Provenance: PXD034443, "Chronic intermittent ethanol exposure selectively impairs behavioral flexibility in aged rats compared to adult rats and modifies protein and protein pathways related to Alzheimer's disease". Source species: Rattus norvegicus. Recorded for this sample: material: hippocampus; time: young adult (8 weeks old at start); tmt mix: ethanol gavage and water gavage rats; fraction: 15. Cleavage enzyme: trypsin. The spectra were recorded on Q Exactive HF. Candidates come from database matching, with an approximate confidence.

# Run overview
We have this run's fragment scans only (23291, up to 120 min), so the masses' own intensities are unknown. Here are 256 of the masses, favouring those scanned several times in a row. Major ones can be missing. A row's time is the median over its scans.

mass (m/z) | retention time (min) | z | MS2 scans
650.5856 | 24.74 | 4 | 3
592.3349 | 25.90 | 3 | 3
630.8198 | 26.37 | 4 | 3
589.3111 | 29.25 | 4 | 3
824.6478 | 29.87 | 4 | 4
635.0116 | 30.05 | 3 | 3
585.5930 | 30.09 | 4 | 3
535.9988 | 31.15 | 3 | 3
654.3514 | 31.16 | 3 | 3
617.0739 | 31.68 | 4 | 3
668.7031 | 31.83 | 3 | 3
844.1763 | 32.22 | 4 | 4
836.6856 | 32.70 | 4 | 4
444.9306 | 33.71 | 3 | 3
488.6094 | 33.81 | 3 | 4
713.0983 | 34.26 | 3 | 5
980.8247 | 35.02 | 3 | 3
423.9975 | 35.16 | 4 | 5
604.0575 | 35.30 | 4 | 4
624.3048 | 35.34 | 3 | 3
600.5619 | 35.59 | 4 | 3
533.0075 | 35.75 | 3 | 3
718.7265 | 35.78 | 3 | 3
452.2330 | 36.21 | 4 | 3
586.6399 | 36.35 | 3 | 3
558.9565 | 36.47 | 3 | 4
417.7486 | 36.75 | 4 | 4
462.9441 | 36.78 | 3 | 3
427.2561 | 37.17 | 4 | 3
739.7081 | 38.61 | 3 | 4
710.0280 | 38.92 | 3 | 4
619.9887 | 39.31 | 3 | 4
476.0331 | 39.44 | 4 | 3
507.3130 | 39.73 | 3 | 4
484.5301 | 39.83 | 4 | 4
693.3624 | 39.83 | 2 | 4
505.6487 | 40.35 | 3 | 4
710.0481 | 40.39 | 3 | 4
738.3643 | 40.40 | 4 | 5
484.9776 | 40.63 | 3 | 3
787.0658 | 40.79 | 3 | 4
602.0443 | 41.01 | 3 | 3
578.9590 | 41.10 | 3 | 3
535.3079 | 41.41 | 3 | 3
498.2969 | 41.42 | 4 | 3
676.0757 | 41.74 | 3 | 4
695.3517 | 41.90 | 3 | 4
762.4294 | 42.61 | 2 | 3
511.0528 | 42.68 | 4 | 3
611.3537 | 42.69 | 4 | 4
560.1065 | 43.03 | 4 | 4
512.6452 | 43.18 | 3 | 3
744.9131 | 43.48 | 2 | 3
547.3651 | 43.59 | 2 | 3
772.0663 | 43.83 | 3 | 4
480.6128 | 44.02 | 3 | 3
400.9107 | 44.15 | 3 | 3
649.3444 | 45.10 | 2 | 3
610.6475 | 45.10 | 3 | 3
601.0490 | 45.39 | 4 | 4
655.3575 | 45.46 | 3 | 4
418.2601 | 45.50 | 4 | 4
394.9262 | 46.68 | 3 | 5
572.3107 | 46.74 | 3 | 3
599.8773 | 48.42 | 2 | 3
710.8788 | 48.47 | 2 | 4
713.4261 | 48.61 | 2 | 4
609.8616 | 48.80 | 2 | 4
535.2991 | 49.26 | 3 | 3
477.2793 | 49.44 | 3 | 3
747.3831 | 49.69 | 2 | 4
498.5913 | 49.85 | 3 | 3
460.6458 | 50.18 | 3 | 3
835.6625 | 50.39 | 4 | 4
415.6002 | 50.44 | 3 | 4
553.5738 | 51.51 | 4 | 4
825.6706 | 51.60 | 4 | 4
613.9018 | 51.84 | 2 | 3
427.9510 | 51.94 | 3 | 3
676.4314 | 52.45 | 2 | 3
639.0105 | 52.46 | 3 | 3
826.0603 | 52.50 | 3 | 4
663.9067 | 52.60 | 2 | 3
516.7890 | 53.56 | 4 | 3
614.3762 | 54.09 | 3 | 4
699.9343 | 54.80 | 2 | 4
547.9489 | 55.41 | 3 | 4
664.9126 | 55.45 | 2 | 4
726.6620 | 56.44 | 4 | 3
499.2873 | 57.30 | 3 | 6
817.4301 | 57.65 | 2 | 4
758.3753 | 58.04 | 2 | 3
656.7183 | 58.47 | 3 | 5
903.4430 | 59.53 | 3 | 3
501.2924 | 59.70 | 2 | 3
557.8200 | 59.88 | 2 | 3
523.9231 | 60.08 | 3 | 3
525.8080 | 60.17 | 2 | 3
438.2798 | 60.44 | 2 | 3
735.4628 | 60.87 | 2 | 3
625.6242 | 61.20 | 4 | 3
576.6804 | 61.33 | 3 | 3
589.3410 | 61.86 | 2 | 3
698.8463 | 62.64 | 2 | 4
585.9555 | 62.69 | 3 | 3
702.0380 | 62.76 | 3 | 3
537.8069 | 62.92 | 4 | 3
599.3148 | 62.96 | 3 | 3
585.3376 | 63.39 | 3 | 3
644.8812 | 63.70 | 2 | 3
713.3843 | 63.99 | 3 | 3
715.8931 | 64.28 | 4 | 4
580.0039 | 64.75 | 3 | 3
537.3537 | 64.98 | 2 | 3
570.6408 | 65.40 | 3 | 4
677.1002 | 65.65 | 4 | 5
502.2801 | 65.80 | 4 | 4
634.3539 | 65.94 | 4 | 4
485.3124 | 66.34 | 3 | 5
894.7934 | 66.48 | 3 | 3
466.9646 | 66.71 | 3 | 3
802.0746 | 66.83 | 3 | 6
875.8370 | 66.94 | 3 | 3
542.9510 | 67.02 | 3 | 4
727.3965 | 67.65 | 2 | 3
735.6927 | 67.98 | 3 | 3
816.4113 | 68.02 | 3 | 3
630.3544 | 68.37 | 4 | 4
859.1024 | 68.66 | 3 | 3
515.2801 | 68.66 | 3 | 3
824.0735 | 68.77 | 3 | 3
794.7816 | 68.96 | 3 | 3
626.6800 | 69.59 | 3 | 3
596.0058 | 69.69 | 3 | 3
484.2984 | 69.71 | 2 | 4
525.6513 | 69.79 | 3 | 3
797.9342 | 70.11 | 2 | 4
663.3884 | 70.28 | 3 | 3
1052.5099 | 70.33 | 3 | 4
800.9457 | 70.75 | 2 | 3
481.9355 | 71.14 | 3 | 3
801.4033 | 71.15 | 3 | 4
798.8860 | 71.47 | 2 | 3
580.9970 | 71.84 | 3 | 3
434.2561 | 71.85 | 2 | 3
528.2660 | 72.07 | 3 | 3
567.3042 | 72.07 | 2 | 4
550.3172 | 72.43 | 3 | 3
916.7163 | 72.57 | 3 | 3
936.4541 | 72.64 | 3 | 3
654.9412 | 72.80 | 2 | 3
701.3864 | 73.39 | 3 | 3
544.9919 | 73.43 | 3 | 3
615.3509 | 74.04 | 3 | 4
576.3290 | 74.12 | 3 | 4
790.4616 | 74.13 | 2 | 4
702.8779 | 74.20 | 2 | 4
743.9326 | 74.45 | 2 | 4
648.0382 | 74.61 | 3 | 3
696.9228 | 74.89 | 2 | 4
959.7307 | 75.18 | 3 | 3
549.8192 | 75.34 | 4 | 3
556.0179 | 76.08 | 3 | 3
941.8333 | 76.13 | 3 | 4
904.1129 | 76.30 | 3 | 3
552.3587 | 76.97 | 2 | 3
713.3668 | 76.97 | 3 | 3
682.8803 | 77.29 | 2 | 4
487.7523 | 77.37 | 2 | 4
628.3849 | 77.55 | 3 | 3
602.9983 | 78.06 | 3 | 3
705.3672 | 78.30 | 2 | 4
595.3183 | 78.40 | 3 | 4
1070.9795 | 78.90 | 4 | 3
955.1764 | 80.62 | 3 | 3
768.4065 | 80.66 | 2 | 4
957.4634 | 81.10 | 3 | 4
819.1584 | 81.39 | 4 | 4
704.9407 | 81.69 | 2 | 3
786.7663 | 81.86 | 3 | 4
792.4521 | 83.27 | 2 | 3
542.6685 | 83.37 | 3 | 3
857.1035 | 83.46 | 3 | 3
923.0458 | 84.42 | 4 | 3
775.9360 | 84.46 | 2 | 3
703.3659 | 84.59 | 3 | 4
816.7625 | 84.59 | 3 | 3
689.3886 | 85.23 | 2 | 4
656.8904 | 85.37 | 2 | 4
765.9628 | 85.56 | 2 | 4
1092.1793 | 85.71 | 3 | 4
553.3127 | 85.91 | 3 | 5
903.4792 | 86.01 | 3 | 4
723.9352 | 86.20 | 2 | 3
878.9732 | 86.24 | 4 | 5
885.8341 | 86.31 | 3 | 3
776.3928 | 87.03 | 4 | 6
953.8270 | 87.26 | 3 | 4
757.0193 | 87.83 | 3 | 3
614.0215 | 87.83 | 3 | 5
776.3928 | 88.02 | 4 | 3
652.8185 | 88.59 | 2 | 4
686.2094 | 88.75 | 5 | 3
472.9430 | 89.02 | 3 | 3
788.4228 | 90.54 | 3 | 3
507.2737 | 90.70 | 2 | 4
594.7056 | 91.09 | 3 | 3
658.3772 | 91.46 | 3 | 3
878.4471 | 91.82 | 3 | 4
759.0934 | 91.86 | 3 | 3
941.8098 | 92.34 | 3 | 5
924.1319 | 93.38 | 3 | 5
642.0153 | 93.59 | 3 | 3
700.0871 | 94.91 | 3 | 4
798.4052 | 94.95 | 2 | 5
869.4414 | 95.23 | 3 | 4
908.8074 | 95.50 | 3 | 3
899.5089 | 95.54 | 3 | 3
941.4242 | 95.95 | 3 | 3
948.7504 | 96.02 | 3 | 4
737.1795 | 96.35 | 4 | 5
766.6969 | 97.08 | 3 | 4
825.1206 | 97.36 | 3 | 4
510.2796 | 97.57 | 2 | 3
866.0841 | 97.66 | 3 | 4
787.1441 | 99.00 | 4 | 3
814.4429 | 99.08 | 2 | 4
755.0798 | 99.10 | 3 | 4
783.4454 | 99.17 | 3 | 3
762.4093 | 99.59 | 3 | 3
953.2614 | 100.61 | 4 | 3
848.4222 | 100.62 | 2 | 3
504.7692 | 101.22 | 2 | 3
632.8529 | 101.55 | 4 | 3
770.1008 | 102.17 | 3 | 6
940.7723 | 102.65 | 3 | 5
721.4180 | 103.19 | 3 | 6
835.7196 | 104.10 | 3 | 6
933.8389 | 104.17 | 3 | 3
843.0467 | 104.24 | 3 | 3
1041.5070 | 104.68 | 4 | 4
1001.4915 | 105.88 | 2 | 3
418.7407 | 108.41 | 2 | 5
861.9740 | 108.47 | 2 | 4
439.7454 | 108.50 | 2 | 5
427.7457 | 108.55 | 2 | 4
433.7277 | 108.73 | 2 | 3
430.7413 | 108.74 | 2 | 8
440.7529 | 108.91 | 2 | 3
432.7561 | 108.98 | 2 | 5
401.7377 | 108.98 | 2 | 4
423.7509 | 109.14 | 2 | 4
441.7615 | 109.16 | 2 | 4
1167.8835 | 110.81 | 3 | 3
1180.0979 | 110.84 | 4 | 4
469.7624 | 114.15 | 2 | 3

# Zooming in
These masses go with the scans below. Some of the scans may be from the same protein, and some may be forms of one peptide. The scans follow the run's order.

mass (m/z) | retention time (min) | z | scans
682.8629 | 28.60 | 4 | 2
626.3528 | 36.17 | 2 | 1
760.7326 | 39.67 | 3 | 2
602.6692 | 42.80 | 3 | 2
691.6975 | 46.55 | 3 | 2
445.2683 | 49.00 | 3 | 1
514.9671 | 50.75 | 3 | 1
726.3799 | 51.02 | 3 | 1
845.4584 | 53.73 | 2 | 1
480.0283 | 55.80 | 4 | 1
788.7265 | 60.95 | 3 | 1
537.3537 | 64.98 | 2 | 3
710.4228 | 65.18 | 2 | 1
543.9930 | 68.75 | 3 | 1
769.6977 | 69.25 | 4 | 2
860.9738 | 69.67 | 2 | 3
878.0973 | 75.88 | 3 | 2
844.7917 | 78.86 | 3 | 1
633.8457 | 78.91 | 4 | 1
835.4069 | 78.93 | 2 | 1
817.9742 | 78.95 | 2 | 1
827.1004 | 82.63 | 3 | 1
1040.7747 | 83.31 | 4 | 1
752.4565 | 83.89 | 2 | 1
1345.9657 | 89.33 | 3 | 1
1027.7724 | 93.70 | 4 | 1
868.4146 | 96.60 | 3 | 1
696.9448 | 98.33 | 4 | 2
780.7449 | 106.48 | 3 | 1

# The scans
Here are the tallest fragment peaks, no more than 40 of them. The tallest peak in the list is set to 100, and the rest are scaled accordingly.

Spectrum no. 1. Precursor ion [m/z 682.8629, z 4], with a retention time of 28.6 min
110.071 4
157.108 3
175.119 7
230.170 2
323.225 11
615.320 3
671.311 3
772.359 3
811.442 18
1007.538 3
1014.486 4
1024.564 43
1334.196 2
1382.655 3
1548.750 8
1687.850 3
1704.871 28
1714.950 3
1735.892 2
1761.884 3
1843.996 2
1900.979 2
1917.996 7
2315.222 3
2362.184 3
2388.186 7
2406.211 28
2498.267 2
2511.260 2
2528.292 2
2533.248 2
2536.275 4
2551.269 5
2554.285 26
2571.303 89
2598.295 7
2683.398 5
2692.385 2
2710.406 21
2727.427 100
ID: [TMTpro]-RQEGAETLELSADGRPVTTHTR (tentative)
Fragment matches:
  110.071 Imm-H
  157.108 y1-H2O
  175.119 y1
  615.320 y5
  811.442 y7
  1007.538 y9-NH3
  1024.564 y9
  1687.850 b13-NH3
  1704.871 b13
  1735.892 y16-H2O
  1761.884 b14
  1900.979 b15-NH3
  1917.996 b15

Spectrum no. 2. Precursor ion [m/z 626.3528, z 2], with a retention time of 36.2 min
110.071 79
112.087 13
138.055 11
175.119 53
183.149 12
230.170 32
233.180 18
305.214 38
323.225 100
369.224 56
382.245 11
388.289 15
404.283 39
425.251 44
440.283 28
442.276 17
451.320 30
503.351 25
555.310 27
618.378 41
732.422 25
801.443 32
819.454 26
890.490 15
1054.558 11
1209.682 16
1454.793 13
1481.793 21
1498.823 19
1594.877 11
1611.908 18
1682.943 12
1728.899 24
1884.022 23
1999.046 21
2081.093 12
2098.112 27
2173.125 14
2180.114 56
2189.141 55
ID: unassigned

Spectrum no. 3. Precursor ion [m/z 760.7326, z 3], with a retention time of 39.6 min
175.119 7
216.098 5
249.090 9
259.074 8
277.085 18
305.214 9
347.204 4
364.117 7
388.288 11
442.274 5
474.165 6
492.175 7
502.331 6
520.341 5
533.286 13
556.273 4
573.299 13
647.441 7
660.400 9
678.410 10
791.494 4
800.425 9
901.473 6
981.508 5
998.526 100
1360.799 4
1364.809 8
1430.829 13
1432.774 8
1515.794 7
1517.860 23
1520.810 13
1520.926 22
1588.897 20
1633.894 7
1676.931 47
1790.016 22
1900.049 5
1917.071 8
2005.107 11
ID: M[Oxidation]ESQLSASK[TMTpro]PTGGLPETAR (confident)
Fragment matches:
  175.119 y1
  216.098 internal SQ
  249.090 a2
  259.074 b2-H2O
  277.085 b2
  305.214 intact tag
  347.204 y3
  364.117 b3
  474.165 b4-H2O
  492.175 b4
  502.331 internal SK[TMTpro]-H2O
  520.341 internal SK[TMTpro]
  556.273 y5-NH3
  573.299 y5
  678.410 internal SASK[TMTpro]
  800.425 y8
  901.473 y9
  981.508 y10-NH3
  998.526 y10
  1430.829 y11
  1517.860 y12
  1588.897 y13
  1900.049 y16-NH3
  1917.071 y16

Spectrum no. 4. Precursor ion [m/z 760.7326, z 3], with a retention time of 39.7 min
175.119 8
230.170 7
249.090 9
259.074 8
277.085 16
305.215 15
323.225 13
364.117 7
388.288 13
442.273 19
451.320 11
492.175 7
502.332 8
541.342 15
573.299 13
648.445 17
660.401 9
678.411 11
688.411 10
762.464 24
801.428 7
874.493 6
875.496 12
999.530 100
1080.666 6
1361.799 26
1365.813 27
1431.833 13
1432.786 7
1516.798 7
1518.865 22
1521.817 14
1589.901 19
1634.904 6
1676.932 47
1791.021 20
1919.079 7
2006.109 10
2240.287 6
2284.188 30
The same precursor as scan 3 and at about the same time. Recurring here: scan 3's b2, b3, b4, y1 and y5.
ID: M[Oxidation]ESQLSASK[TMTpro]PTGGLPETAR (fairly confident)
Fragment matches:
  175.119 y1
  249.090 a2
  259.074 b2-H2O
  277.085 b2
  305.215 intact tag
  364.117 b3
  492.175 b4
  573.299 y5

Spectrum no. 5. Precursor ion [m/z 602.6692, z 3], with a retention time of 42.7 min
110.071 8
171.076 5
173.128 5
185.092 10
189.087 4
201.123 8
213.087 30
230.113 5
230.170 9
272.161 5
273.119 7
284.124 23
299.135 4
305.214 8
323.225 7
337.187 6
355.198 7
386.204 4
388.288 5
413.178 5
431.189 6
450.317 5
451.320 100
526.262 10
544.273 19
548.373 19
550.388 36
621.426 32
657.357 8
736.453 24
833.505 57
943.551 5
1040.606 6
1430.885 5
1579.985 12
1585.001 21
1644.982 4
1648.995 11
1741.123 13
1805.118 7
ID: LSGQSAISTQPDAVK[TMTpro] (confident)
Fragment matches:
  171.076 internal ST-H2O
  173.128 a2
  185.092 internal PD-CO
  189.087 internal ST
  201.123 b2
  213.087 internal PD
  230.113 internal TQ
  272.161 internal SAI
  273.119 internal SGQ
  284.124 internal PDA
  305.214 intact tag
  386.204 b4
  451.320 y1
  526.262 b6-H2O
  544.273 b6
  550.388 y2
  621.426 y3
  657.357 b7
  736.453 y4
  833.505 y5
  943.551 y6-H2O

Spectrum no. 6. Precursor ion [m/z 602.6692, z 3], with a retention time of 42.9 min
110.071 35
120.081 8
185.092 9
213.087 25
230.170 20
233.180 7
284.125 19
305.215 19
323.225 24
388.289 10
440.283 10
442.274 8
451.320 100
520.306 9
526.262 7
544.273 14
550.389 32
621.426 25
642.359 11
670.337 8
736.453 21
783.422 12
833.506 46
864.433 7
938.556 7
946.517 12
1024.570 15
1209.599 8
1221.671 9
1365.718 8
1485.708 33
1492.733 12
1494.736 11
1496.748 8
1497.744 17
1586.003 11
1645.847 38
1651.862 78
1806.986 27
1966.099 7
Same precursor as scan 5 and at about the same time. The peaks in common include scan 5's b6, y1, y2, y3, y4 and y5.
ID: LSGQSAISTQPDAVK[TMTpro] (fairly confident)
Fragment matches:
  284.125 internal PDA
  305.215 intact tag
  451.320 y1
  526.262 b6-H2O
  544.273 b6
  550.389 y2
  621.426 y3
  736.453 y4
  833.506 y5

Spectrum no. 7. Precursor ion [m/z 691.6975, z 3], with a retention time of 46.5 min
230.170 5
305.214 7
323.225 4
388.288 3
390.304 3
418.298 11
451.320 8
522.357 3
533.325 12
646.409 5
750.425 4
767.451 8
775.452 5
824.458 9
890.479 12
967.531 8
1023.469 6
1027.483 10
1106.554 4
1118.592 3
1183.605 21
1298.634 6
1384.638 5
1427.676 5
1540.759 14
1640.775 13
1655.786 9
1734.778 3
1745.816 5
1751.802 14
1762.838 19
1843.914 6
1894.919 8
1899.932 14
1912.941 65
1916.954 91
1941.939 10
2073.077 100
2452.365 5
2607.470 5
ID: [TMTpro]-LDIEDSEAEC[Carbamidomethyl]RK[TMTpro] (confident)
Fragment matches:
  305.214 intact tag
  390.304 a1
  418.298 b1
  451.320 y1
  533.325 b2
  646.409 b3
  750.425 y3-NH3
  767.451 y3
  775.452 b4
  890.479 b5
  967.531 y5
  1106.554 b7
  1183.605 y7
  1298.634 y8
  1427.676 y9
  1540.759 y10
  1655.786 y11
  2073.077 precursor

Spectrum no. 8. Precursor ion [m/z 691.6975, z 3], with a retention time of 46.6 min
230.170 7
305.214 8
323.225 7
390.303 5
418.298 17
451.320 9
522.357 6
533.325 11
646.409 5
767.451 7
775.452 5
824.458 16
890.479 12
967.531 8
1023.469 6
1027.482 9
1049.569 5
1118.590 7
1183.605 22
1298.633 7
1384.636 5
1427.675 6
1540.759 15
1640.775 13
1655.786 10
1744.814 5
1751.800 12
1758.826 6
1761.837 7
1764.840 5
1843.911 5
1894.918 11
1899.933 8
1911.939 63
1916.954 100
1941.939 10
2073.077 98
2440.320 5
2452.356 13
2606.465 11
Same precursor as scan 7 and at about the same time. Recurring here: that scan's y1, y3, y5, y7, y8, y9, y10 and y11.
ID: [TMTpro]-LDIEDSEAEC[Carbamidomethyl]RK[TMTpro] (confident)
Fragment matches:
  305.214 intact tag
  390.303 a1
  418.298 b1
  451.320 y1
  533.325 b2
  646.409 b3
  767.451 y3
  775.452 b4
  890.479 b5
  967.531 y5
  1183.605 y7
  1298.633 y8
  1427.675 y9
  1540.759 y10
  1655.786 y11
  2073.077 precursor

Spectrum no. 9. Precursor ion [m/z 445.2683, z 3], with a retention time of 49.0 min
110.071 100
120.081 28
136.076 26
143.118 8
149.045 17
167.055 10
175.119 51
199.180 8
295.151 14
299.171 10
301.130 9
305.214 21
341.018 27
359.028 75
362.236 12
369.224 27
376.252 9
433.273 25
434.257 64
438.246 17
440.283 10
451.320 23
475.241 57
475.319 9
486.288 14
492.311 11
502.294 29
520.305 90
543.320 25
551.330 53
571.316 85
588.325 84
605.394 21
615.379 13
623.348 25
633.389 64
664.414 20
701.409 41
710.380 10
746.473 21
ID: [TMTpro]-GASLLLYHR (confident)
Fragment matches:
  110.071 Imm-H
  136.076 Imm-Y
  175.119 y1
  295.151 y2-NH3
  301.130 internal YH
  305.214 intact tag
  362.236 b1
  433.273 b2
  475.241 y3
  492.311 a3
  502.294 b3-H2O
  520.305 b3
  588.325 y4
  605.394 a4
  615.379 b4-H2O
  633.389 b4
  701.409 y5
  746.473 b5

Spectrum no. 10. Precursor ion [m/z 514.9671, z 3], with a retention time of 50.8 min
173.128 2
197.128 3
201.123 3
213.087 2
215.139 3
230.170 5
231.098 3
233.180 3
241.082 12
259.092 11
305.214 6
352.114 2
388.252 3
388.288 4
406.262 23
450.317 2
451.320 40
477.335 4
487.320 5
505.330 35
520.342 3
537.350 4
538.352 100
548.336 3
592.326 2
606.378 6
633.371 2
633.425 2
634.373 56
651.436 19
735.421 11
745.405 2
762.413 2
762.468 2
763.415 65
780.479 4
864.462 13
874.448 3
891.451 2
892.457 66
ID: [TMTpro]-TVEEELSK[TMTpro] (confident)
Fragment matches:
  173.128 internal LS-CO
  201.123 internal LS
  231.098 internal EE-CO
  241.082 internal EE-H2O
  259.092 internal EE
  305.214 intact tag
  406.262 b1
  451.320 y1
  477.335 a2
  487.320 b2-H2O
  505.330 b2
  520.342 y2-H2O
  538.352 y2
  606.378 a3
  633.425 y3-H2O
  634.373 b3
  651.436 y3
  735.421 a4
  745.405 b4-H2O
  762.468 y4-H2O
  763.415 b4
  780.479 y4
  864.462 a5
  874.448 b5-H2O
  892.457 b5

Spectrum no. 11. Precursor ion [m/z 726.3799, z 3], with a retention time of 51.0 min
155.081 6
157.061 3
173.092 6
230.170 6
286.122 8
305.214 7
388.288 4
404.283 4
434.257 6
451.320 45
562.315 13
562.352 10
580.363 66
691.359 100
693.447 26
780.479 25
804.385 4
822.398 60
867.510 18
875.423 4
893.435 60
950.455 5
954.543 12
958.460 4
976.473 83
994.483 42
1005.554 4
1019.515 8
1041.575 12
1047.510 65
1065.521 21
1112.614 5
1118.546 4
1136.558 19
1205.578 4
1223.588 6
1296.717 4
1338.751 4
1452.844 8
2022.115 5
ID: [TMTpro]-EQEMATAASSSSLEK[TMTpro] (confident)
Fragment matches:
  155.081 internal AT-H2O
  173.092 internal AT
  305.214 intact tag
  434.257 b1
  451.320 y1
  562.315 b2
  562.352 y2-H2O
  580.363 y2
  691.359 b3
  693.447 y3
  780.479 y4
  804.385 b4-H2O
  822.398 b4
  867.510 y5
  875.423 b5-H2O
  893.435 b5
  954.543 y6
  976.473 b6-H2O
  994.483 b6
  1041.575 y7
  1047.510 b7-H2O
  1065.521 b7
  1112.614 y8
  1118.546 b8-H2O
  1136.558 b8
  1205.578 b9-H2O
  1223.588 b9

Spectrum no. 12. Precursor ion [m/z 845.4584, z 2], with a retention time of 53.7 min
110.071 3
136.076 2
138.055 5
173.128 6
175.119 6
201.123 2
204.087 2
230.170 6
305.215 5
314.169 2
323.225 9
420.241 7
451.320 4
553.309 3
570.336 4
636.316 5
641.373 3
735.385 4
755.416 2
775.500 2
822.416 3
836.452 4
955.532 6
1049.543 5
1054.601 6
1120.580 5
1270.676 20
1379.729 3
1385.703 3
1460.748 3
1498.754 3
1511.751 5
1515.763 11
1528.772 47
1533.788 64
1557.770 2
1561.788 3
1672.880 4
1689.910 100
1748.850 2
ID: [TMTpro]-DSEVSLNAPAINR (confident)
Fragment matches:
  175.119 y1
  305.215 intact tag
  420.241 b1
  553.309 y5-NH3
  570.336 y5
  636.316 b3
  641.373 y6
  735.385 b4
  755.416 y7
  822.416 b5
  836.452 precursor-H2O^2
  955.532 y9
  1049.543 b7
  1054.601 y10
  1120.580 b8
  1270.676 y12
  1689.910 precursor

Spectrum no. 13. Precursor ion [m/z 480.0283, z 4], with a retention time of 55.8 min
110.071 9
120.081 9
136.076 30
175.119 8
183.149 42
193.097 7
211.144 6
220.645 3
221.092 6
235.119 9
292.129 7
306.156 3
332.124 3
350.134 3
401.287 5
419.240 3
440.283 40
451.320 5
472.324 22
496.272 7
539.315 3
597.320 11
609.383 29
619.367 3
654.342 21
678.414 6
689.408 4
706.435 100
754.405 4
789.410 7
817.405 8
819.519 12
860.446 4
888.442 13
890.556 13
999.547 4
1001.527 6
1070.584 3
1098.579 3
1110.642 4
ID: [TMTpro]-PIYEGYALPHAILR (confident)
Fragment matches:
  110.071 Imm-H
  136.076 Imm-Y
  175.119 y1
  183.149 internal LP-CO
  193.097 internal GY-CO
  211.144 internal LP
  221.092 internal GY
  235.119 internal PH
  292.129 internal GYA
  306.156 internal PHA
  332.124 internal YEG-H2O
  350.134 internal YEG
  401.287 y3
  419.240 internal ALPH
  472.324 y4
  609.383 y5
  678.414 b3
  689.408 y6-NH3
  706.435 y6
  819.519 y7
  890.556 y8
  1070.584 a7
  1098.579 b7
  1110.642 y10

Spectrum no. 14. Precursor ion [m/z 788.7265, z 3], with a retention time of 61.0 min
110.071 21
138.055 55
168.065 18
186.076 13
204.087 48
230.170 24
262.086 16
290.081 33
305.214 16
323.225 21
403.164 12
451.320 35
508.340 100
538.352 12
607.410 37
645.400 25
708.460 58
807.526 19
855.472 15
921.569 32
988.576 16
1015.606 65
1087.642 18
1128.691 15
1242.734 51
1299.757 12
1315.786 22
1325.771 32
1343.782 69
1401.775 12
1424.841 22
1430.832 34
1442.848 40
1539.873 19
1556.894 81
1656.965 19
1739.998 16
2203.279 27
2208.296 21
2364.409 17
ID: C[Carbamidomethyl]ELENC[Carbamidomethyl]QPFVVETLHGK[TMTpro] (confident)
Fragment matches:
  110.071 Imm-H
  262.086 a2
  290.081 b2
  305.214 intact tag
  403.164 b3
  451.320 y1
  508.340 y2
  645.400 y3
  988.576 y6
  1087.642 y7
  1430.832 y10

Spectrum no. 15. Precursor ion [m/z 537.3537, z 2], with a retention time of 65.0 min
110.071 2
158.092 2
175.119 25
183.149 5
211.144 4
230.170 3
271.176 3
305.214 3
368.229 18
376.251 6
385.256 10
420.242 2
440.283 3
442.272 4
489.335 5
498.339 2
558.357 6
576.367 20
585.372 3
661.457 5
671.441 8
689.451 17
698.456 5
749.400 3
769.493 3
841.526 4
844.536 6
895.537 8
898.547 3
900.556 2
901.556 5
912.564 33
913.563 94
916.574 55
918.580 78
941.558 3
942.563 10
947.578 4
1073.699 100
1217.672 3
ID: [TMTpro]-ALSIPLR (confident)
Fragment matches:
  158.092 y1-NH3
  175.119 y1
  271.176 y2-NH3
  305.214 intact tag
  368.229 y3-NH3
  376.251 b1
  385.256 y3
  489.335 b2
  498.339 y4
  558.357 b3-H2O
  576.367 b3
  585.372 y5
  661.457 a4
  671.441 b4-H2O
  689.451 b4
  698.456 y6
  1073.699 precursor

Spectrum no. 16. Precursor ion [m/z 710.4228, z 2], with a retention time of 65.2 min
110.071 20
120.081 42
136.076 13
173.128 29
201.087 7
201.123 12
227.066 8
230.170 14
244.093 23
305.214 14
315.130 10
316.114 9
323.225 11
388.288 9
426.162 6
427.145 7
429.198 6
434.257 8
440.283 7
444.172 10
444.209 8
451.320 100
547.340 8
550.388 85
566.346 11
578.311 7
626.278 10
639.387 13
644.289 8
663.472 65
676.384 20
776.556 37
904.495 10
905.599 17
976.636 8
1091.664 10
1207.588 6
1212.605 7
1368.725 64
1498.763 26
ID: SIQDAELLVK[TMTpro] (confident)
Fragment matches:
  173.128 a2
  201.087 internal AE
  201.123 b2
  244.093 internal QD
  305.214 intact tag
  315.130 internal QDA
  316.114 internal DAE
  429.198 internal DAEL
  444.172 internal QDAE
  444.209 b4
  451.320 y1
  550.388 y2
  626.278 b6-H2O
  644.289 b6
  663.472 y3
  776.556 y4
  905.599 y5
  976.636 y6
  1091.664 y7

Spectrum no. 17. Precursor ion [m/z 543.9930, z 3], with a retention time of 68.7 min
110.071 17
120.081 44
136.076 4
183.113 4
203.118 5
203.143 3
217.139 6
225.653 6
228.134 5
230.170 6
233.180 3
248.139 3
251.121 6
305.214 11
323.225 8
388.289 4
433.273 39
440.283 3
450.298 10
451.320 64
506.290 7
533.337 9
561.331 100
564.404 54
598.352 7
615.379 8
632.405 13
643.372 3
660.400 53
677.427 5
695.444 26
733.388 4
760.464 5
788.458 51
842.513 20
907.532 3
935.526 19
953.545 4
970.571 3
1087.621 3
ID: [TMTpro]-QQVQFMLK[TMTpro] (confident)
Fragment matches:
  120.081 Imm-F
  228.134 internal QV
  305.214 intact tag
  433.273 b1
  451.320 y1
  533.337 a2
  561.331 b2
  564.404 y2
  632.405 a3
  643.372 b3-NH3
  660.400 b3
  695.444 y3
  760.464 a4
  788.458 b4
  842.513 y4
  907.532 a5
  935.526 b5
  953.545 y5-NH3
  970.571 y5

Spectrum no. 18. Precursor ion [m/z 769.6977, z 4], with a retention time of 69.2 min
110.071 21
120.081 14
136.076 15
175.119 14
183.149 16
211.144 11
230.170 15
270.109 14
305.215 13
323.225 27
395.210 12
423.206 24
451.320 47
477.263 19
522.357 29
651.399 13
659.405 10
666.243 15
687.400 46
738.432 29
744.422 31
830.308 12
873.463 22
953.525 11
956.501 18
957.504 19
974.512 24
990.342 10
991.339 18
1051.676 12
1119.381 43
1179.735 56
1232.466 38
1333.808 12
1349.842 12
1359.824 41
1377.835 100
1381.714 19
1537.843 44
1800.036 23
ID: [TMTpro]-K[TMTpro]SLNQPTPPPMPILSQSEAK[TMTpro] (fairly confident)
Fragment matches:
  183.149 internal PI-CO
  211.144 internal PI
  305.215 intact tag
  423.206 internal PPPM
  451.320 y1
  477.263 y6^2
  522.357 y2
  651.399 y3
  738.432 y4
  953.525 y6
  1051.676 b4
  1179.735 b5
  1349.842 a7
  1359.824 b7-H2O
  1377.835 b7
  1800.036 b11
Apparently also in the isolation window: [TMTpro]-DGPLGETVLEC[Carbamidomethyl]YNC[Carbamidomethyl]GC[Carbamidomethyl]R (3+, m/z 768.68): y1 175.119, y5 666.243, b4 687.400, b5 744.422, b6 873.463, b7 974.512

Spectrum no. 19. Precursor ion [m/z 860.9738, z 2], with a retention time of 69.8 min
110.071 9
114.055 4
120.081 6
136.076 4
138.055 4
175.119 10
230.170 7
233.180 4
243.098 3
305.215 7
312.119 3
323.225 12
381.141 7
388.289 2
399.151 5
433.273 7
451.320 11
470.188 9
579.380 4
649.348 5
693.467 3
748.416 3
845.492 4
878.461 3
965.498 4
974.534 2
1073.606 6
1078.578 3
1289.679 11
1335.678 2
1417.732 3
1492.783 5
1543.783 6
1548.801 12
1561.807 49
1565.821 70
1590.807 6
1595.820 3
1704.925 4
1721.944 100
ID: [TMTpro]-QSEVESIQEVLR (fairly confident)
Fragment matches:
  175.119 y1
  305.215 intact tag
  433.273 b1
  649.348 b3
  748.416 b4

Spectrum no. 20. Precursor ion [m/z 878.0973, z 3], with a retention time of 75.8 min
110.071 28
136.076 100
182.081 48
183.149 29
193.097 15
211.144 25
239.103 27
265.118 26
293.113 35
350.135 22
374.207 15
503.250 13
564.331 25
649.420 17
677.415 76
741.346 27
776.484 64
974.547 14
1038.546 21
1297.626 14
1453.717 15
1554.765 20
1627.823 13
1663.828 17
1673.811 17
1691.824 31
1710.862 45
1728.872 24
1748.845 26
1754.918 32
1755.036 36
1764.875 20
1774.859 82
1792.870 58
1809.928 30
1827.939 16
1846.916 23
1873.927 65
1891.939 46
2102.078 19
ID: [TMTpro]-TTGIVM[Oxidation]DSGDGVTHTVPIYEGY (confident)
Fragment matches:
  110.071 Imm-H
  136.076 Imm-Y
  182.081 y1
  183.149 internal PI-CO
  211.144 internal PI
  239.103 y2
  265.118 internal YE-CO
  293.113 internal YE
  350.135 y3-H2O
  374.207 internal PIY
  503.250 internal PIYE
  564.331 b3
  649.420 a4
  677.415 b4
  741.346 y6
  776.484 b5
  974.547 b7-CH4SO
  1038.546 b7
  1297.626 b10
  1453.717 b12
  1554.765 b13
  1627.823 b14-CH4SO
  1663.828 a14
  1673.811 b14-H2O
  1691.824 b14
  1728.872 b15-CH4SO
  1764.875 a15
  1774.859 b15-H2O
  1792.870 b15
  1827.939 b16-CH4SO
  1873.927 b16-H2O
  1891.939 b16
  2102.078 b18

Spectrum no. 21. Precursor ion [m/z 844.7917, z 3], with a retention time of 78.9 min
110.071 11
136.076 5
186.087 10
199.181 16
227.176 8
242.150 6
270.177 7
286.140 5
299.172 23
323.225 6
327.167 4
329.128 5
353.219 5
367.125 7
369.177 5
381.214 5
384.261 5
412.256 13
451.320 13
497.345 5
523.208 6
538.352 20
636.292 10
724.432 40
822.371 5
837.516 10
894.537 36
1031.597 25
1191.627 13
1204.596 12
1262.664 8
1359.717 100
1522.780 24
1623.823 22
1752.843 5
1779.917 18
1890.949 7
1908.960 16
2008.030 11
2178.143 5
ID: ILQGLVEGVTYPAC[Carbamidomethyl]HGIWSK[TMTpro] (confident)
Fragment matches:
  110.071 Imm-H
  136.076 Imm-Y
  186.087 internal QG
  199.181 a2
  227.176 b2
  242.150 internal LQ
  286.140 internal VEG
  299.172 internal LQG
  329.128 internal PAC[Carbamidomethyl]
  384.261 a4
  412.256 b4
  451.320 y1
  523.208 internal PAC[Carbamidomethyl]HG
  538.352 y2
  636.292 internal PAC[Carbamidomethyl]HGI
  724.432 y3
  837.516 y4
  894.537 y5
  1031.597 y6
  1191.627 y7
  1262.664 y8
  1359.717 y9
  1522.780 y10
  1623.823 y11
  1779.917 y13
  1890.949 y14-H2O
  1908.960 y14
  2008.030 y15
  2178.143 y17

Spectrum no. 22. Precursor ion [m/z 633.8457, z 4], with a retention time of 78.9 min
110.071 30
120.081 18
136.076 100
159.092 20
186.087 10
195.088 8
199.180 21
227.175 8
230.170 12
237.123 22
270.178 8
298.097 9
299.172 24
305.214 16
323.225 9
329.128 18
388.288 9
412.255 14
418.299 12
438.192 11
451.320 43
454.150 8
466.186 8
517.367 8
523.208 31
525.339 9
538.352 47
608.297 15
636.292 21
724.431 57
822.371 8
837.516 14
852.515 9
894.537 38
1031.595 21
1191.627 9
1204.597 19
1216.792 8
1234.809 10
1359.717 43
Same neutral mass as scan 21, in a different charge state and at about the same time. The peaks in common include that scan's y1, y2, y3, y4, y5, y6, y7 and y9.
ID: ILQGLVEGVTYPAC[Carbamidomethyl]HGIWSK[TMTpro] (confident)
Fragment matches:
  110.071 Imm-H
  136.076 Imm-Y
  159.092 Imm-W
  186.087 internal QG
  195.088 internal HG
  199.180 a2
  227.175 b2
  298.097 internal C[Carbamidomethyl]H
  299.172 internal LQG
  305.214 intact tag
  329.128 internal PAC[Carbamidomethyl]
  412.255 b4
  451.320 y1
  466.186 internal PAC[Carbamidomethyl]H
  523.208 internal PAC[Carbamidomethyl]HG
  525.339 b5
  538.352 y2
  636.292 internal PAC[Carbamidomethyl]HGI
  724.431 y3
  837.516 y4
  894.537 y5
  1031.595 y6
  1191.627 y7
  1359.717 y9

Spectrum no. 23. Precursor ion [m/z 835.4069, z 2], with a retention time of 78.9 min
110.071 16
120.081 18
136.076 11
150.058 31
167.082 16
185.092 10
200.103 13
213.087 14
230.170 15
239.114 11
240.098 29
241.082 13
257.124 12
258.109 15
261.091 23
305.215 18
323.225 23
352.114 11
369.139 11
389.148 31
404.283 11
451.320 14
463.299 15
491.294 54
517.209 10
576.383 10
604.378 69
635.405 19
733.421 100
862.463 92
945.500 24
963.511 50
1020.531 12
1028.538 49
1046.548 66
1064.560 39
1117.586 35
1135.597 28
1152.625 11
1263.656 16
ID: [TMTpro]-WIEETTAQQEM (confident)
Fragment matches:
  150.058 y1
  200.103 internal AQ
  240.098 internal QE-H2O
  257.124 internal QQ
  258.109 internal QE
  261.091 y2-H2O
  305.215 intact tag
  389.148 y3-H2O
  463.299 a1
  491.294 b1
  517.209 y4-H2O
  576.383 a2
  604.378 b2
  733.421 b3
  862.463 b4
  945.500 b5-H2O
  963.511 b5
  1046.548 b6-H2O
  1064.560 b6
  1117.586 b7-H2O
  1135.597 b7
  1263.656 b8

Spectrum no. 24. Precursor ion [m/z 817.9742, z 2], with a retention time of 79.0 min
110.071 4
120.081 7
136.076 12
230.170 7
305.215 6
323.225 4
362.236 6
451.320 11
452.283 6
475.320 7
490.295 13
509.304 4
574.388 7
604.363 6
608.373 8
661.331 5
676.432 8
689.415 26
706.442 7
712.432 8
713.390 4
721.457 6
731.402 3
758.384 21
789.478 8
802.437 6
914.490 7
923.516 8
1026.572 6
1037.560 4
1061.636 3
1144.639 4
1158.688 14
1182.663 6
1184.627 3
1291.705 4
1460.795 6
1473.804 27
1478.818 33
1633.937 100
ID: [TMTpro]-FGVLSDNFK[TMTpro] (confident)
Fragment matches:
  120.081 Imm-F
  305.215 intact tag
  451.320 y1
  452.283 b1
  509.304 b2
  608.373 b3
  712.432 y3
  721.457 b4
  914.490 y5
  923.516 b6
  1037.560 b7
  1184.627 b8

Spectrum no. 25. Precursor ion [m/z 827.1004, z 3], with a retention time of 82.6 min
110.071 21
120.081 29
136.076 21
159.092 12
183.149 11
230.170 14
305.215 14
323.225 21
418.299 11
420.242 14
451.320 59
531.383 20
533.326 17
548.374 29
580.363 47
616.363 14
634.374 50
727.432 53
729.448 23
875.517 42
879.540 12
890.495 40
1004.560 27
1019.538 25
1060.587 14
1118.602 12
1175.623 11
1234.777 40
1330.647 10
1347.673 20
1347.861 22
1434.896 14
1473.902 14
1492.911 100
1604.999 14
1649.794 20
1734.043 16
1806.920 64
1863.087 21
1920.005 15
ID: [TMTpro]-DITIQENGN[Deamidated]GLEYFEK[TMTpro] (fairly confident)
Fragment matches:
  120.081 Imm-F
  136.076 Imm-Y
  305.215 intact tag
  420.242 b1
  451.320 y1
  533.326 b2
  580.363 y2
  616.363 b3-H2O
  634.374 b3
  727.432 y3
  729.448 b4-H2O
  875.517 b5
  890.495 y4
  1004.560 b6
  1019.538 y5
  1118.602 b7
  1175.623 b8
  1330.647 b10-NH3
  1347.673 b10

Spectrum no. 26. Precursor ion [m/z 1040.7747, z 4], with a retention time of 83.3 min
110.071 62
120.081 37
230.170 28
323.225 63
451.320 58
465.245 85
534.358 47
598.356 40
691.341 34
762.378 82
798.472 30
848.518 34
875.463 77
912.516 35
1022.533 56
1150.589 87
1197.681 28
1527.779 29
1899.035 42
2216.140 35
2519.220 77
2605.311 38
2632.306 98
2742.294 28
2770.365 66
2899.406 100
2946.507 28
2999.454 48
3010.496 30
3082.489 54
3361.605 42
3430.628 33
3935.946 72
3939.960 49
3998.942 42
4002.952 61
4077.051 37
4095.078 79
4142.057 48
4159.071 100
ID: [TMTpro]-FRC[Carbamidomethyl]PEALFQPSFLGMESC[Carbamidomethyl]GIHETTFNSIM[Oxidation]K[TMTpro] as its M+1 isotope (tentative)
Fragment matches:
  110.071 Imm-H
  120.081 Imm-F
  451.320 y1
  534.358 y2-CH4SO
  598.356 y2
  798.472 y4
  848.518 y5-CH4SO
  912.516 y5
  1197.681 y8-CH4SO
  1527.779 y10
  2770.365 y22-CH4SO
  2999.454 b23
  3082.489 b24-H2O
  3361.605 b26
  3430.628 b27-H2O
  4159.071 precursor

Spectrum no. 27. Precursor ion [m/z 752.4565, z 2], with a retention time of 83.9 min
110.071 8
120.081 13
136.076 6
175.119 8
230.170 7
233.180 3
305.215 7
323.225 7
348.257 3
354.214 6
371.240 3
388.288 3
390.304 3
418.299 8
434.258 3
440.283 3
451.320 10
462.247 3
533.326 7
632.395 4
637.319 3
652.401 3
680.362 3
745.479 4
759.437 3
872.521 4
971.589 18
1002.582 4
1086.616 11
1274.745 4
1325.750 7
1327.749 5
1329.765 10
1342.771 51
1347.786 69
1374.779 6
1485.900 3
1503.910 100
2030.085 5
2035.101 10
ID: [TMTpro]-IDVLTSSLPVR (confident)
Fragment matches:
  175.119 y1
  305.215 intact tag
  354.214 y3-NH3
  371.240 y3
  390.304 a1
  418.299 b1
  533.326 b2
  632.395 b3
  745.479 b4
  759.437 y7
  872.521 y8
  971.589 y9
  1002.582 b7-H2O
  1086.616 y10
  1503.910 precursor

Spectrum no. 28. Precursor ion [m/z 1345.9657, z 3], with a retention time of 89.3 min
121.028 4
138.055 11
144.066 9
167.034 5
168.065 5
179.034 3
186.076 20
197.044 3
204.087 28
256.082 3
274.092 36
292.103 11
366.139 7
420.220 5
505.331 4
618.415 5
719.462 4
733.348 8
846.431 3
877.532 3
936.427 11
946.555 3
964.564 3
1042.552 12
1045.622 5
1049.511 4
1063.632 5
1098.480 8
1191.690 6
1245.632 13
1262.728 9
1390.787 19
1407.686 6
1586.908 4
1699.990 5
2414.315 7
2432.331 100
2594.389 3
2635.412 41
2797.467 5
ID: [TMTpro]-TVLTGTSVQAQPVLPTDSASR with O-linked sugar of composition HexNAc2Hex2NeuAc3 (+1603.551 Da); the site is not settled (fairly confident)
Fragment matches:
  138.055 oxonium HexNAc fragment
  144.066 oxonium HexNAc fragment
  168.065 oxonium HexNAc-2H2O
  186.076 oxonium HexNAc-H2O
  204.087 oxonium HexNAc
  274.092 oxonium NeuAc-H2O
  292.103 oxonium NeuAc
  366.139 oxonium HexHexNAc
  420.220 y4
  505.331 b2
  618.415 b3
  719.462 b4
  733.348 y7
  846.431 y8
  877.532 b6
  946.555 b7-H2O
  964.564 b7
  1042.552 y10
  1045.622 b8-H2O
  1063.632 b8
  1191.690 b9
  1262.728 b10
  1390.787 b11
  1586.908 b13
  1699.990 b14
  2432.331 Y0
  2635.412 Y1

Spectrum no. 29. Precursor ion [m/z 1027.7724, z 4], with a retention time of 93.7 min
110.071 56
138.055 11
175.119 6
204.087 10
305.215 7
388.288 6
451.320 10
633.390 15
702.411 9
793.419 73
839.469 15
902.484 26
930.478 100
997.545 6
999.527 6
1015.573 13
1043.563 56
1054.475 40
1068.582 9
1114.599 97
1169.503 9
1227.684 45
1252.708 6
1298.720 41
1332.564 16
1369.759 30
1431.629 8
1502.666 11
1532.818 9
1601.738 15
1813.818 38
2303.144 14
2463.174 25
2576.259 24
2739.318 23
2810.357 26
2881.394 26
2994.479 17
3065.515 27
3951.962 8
ID: [TMTpro]-GVTAC[Carbamidomethyl]HIALAAYLC[Carbamidomethyl]GK[TMTpro]PDVAVYDGSWSEWFR (confident)
Fragment matches:
  110.071 Imm-H
  175.119 y1
  305.215 intact tag
  633.390 b4
  702.411 internal GK[TMTpro]PD
  793.419 b5
  902.484 a6
  930.478 b6
  1015.573 a7
  1043.563 b7
  1054.475 y8
  1114.599 b8
  1169.503 y9
  1227.684 b9
  1298.720 b10
  1332.564 y10
  1369.759 b11
  1431.629 y11
  1502.666 y12
  1532.818 b12
  1601.738 y13
  1813.818 y15
  2303.144 y17
  2463.174 y18
  2576.259 y19
  2739.318 y20
  2810.357 y21
  2881.394 y22
  2994.479 y23
  3065.515 y24

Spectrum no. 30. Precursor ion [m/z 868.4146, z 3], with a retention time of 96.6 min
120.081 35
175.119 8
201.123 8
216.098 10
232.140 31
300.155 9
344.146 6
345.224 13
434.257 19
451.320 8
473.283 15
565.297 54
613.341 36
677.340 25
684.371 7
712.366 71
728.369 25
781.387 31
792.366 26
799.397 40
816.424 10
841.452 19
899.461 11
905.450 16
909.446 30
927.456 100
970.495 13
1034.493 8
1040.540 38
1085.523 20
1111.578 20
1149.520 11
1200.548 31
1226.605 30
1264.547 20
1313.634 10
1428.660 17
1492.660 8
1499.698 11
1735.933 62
ID: [TMTpro]-EMFSQLADLDDELDGM[Oxidation]GAIGR (confident)
Fragment matches:
  120.081 Imm-F
  175.119 y1
  216.098 internal SQ
  232.140 y2
  300.155 internal LAD
  344.146 internal DLD
  345.224 y3
  434.257 b1
  473.283 y5
  565.297 b2
  613.341 y7-CH4SO
  677.340 y7
  684.371 a3
  712.366 b3
  728.369 y8-CH4SO
  781.387 b4-H2O
  792.366 y8
  799.397 b4
  841.452 y9-CH4SO
  899.461 a5
  905.450 y9
  909.446 b5-H2O
  927.456 b5
  970.495 y10-CH4SO
  1034.493 y10
  1040.540 b6
  1085.523 y11-CH4SO
  1111.578 b7
  1149.520 y11
  1200.548 y12-CH4SO
  1226.605 b8
  1264.547 y12
  1313.634 y13-CH4SO
  1428.660 y14-CH4SO
  1492.660 y14
  1499.698 y15-CH4SO

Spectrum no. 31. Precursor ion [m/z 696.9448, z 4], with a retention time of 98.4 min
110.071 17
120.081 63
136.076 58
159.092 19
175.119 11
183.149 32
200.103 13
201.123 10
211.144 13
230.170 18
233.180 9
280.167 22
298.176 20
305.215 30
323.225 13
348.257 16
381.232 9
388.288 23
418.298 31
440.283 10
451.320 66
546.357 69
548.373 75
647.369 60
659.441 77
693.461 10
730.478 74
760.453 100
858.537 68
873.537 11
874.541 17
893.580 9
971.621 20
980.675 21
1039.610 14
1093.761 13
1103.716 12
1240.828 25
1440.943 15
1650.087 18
ID: [TMTpro]-LQIAQLYPISIFIK[TMTpro]PK[TMTpro] (confident)
Fragment matches:
  120.081 Imm-F
  136.076 Imm-Y
  183.149 internal PI-CO
  200.103 internal AQ
  201.123 internal IS
  211.144 internal PI
  280.167 internal PIS-H2O
  298.176 internal PIS
  305.215 intact tag
  418.298 b1
  451.320 y1
  546.357 b2
  548.373 y2
  659.441 b3
  693.461 internal FIK[TMTpro]
  730.478 b4
  858.537 b5
  971.621 b6
  980.675 y3
  1093.761 y4
  1240.828 y5
  1440.943 y7

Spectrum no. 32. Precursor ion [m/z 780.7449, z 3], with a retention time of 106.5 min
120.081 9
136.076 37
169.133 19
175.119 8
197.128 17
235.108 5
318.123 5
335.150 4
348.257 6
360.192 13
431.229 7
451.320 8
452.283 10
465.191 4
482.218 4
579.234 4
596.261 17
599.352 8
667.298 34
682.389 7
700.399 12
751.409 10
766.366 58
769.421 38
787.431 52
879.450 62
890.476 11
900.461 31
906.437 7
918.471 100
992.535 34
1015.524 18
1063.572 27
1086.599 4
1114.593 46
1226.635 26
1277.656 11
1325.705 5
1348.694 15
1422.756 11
ID: [TMTpro]-FFTSMPVYAIIVANFC[Carbamidomethyl]R (confident)
Fragment matches:
  120.081 Imm-F
  136.076 Imm-Y
  169.133 internal PV-CO
  175.119 y1
  197.128 internal PV
  235.108 internal YA
  318.123 y2-NH3
  335.150 y2
  360.192 internal PVY
  431.229 internal PVYA
  452.283 b1
  465.191 y3-NH3
  482.218 y3
  579.234 y4-NH3
  596.261 y4
  599.352 b2
  667.298 y5
  682.389 b3-H2O
  700.399 b3
  766.366 y6
  769.421 b4-H2O
  787.431 b4
  879.450 y7
  890.476 a5
  900.461 b5-H2O
  918.471 b5
  992.535 y8
  1015.524 b6
  1063.572 y9
  1086.599 a7
  1114.593 b7
  1226.635 y10
  1277.656 b8
  1325.705 y11
  1348.694 b9
  1422.756 y12

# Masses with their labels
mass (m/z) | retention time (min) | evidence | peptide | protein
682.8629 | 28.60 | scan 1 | [TMTpro]-RQEGAETLELSADGRPVTTHTR (uncertain) | Slc17a7, if the peptide is right
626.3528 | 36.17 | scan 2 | unknown | -
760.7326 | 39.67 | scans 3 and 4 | M[Oxidation]ESQLSASK[TMTpro]PTGGLPETAR | Macf1
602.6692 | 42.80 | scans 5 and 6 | LSGQSAISTQPDAVK[TMTpro] | Macf1
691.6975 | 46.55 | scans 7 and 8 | [TMTpro]-LDIEDSEAEC[Carbamidomethyl]RK[TMTpro] | Macf1
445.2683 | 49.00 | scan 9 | [TMTpro]-GASLLLYHR | Srgap3
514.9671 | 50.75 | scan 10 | [TMTpro]-TVEEELSK[TMTpro] | Ppp1r2
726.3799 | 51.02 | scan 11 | [TMTpro]-EQEMATAASSSSLEK[TMTpro] | Actg1 (or a close relative)
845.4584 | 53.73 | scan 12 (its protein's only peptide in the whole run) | [TMTpro]-DSEVSLNAPAINR | Nhsl1 (rests on one peptide)
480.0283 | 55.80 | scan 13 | [TMTpro]-PIYEGYALPHAILR | Actg1 (or a close relative)
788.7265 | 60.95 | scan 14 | C[Carbamidomethyl]ELENC[Carbamidomethyl]QPFVVETLHGK[TMTpro] | Ppat
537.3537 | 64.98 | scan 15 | [TMTpro]-ALSIPLR | Endod1
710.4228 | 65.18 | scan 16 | SIQDAELLVK[TMTpro] | Macf1
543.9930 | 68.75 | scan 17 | [TMTpro]-QQVQFMLK[TMTpro] | Macf1
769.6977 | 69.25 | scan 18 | [TMTpro]-K[TMTpro]SLNQPTPPPMPILSQSEAK[TMTpro] | Macf1
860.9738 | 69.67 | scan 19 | [TMTpro]-QSEVESIQEVLR | Macf1
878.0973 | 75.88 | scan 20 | [TMTpro]-TTGIVM[Oxidation]DSGDGVTHTVPIYEGY | Actg1 (or a close relative)
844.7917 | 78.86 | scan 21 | ILQGLVEGVTYPAC[Carbamidomethyl]HGIWSK[TMTpro] | Slc17a7 (or a close relative)
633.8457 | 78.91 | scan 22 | ILQGLVEGVTYPAC[Carbamidomethyl]HGIWSK[TMTpro] | Slc17a7 (or a close relative)
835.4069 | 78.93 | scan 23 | [TMTpro]-WIEETTAQQEM | Macf1
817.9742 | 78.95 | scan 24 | [TMTpro]-FGVLSDNFK[TMTpro] | Ppat
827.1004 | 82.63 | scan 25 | [TMTpro]-DITIQENGN[Deamidated]GLEYFEK[TMTpro] | Ppat
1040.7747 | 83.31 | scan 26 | [TMTpro]-FRC[Carbamidomethyl]PEALFQPSFLGMESC[Carbamidomethyl]GIHETTFNSIM[Oxidation]K[TMTpro] as its M+1 isotope (uncertain) | Actg1 (or a close relative), if the peptide is right
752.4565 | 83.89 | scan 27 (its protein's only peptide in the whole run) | [TMTpro]-IDVLTSSLPVR | UDP-glucose glycoprotein glucosyltransferase 2 (A0A8I6AAP2) (rests on one peptide)
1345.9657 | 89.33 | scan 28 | [TMTpro]-TVLTGTSVQAQPVLPTDSASR + O-linked sugar of composition HexNAc2Hex2NeuAc3 (+1603.551 Da) (site open) | Bcan
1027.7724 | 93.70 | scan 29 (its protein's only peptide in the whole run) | [TMTpro]-GVTAC[Carbamidomethyl]HIALAAYLC[Carbamidomethyl]GK[TMTpro]PDVAVYDGSWSEWFR | Tst (rests on one peptide)
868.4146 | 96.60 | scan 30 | [TMTpro]-EMFSQLADLDDELDGM[Oxidation]GAIGR | Macf1
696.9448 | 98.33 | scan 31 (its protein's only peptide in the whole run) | [TMTpro]-LQIAQLYPISIFIK[TMTpro]PK[TMTpro] | Dlg1 (rests on one peptide)
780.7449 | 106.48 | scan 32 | [TMTpro]-FFTSMPVYAIIVANFC[Carbamidomethyl]R | Slc17a7 (or a close relative)

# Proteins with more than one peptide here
- Scans 3, 4, 5, 6, 7, 8, 16, 17, 18, 19, 23 and 30: 9 peptides of Microtubule-actin cross-linking factor 1 (Macf1, D3ZHV2). These scans cover residues 1165-1174, 1267-1278, 1290-1300, 2551-2558, 2644-2658, 3068-3088, 3112-3123, 4393-4411 and 5008-5027 of its 5430 residues.
- Scans 11, 13 and 20: 3 peptides of Actin, cytoplasmic 2 (Actg1, P63259). These scans cover residues 148-177 and 224-238 of its 375 residues. Each could also come from a close relative. Scan 26 may belong here too.
- Scans 14, 24 and 25: 3 peptides of Amidophosphoribosyltransferase (Ppat, P35433). These scans cover residues 100-116, 373-381 and 484-499 of its 517 residues.
- Scans 21, 22 and 32: 2 peptides of Vesicular glutamate transporter 1 (Slc17a7, Q62634). These scans cover residues 177-196 and 298-314 of its 560 residues. Each could also come from a close relative. Scan 1 may belong here too.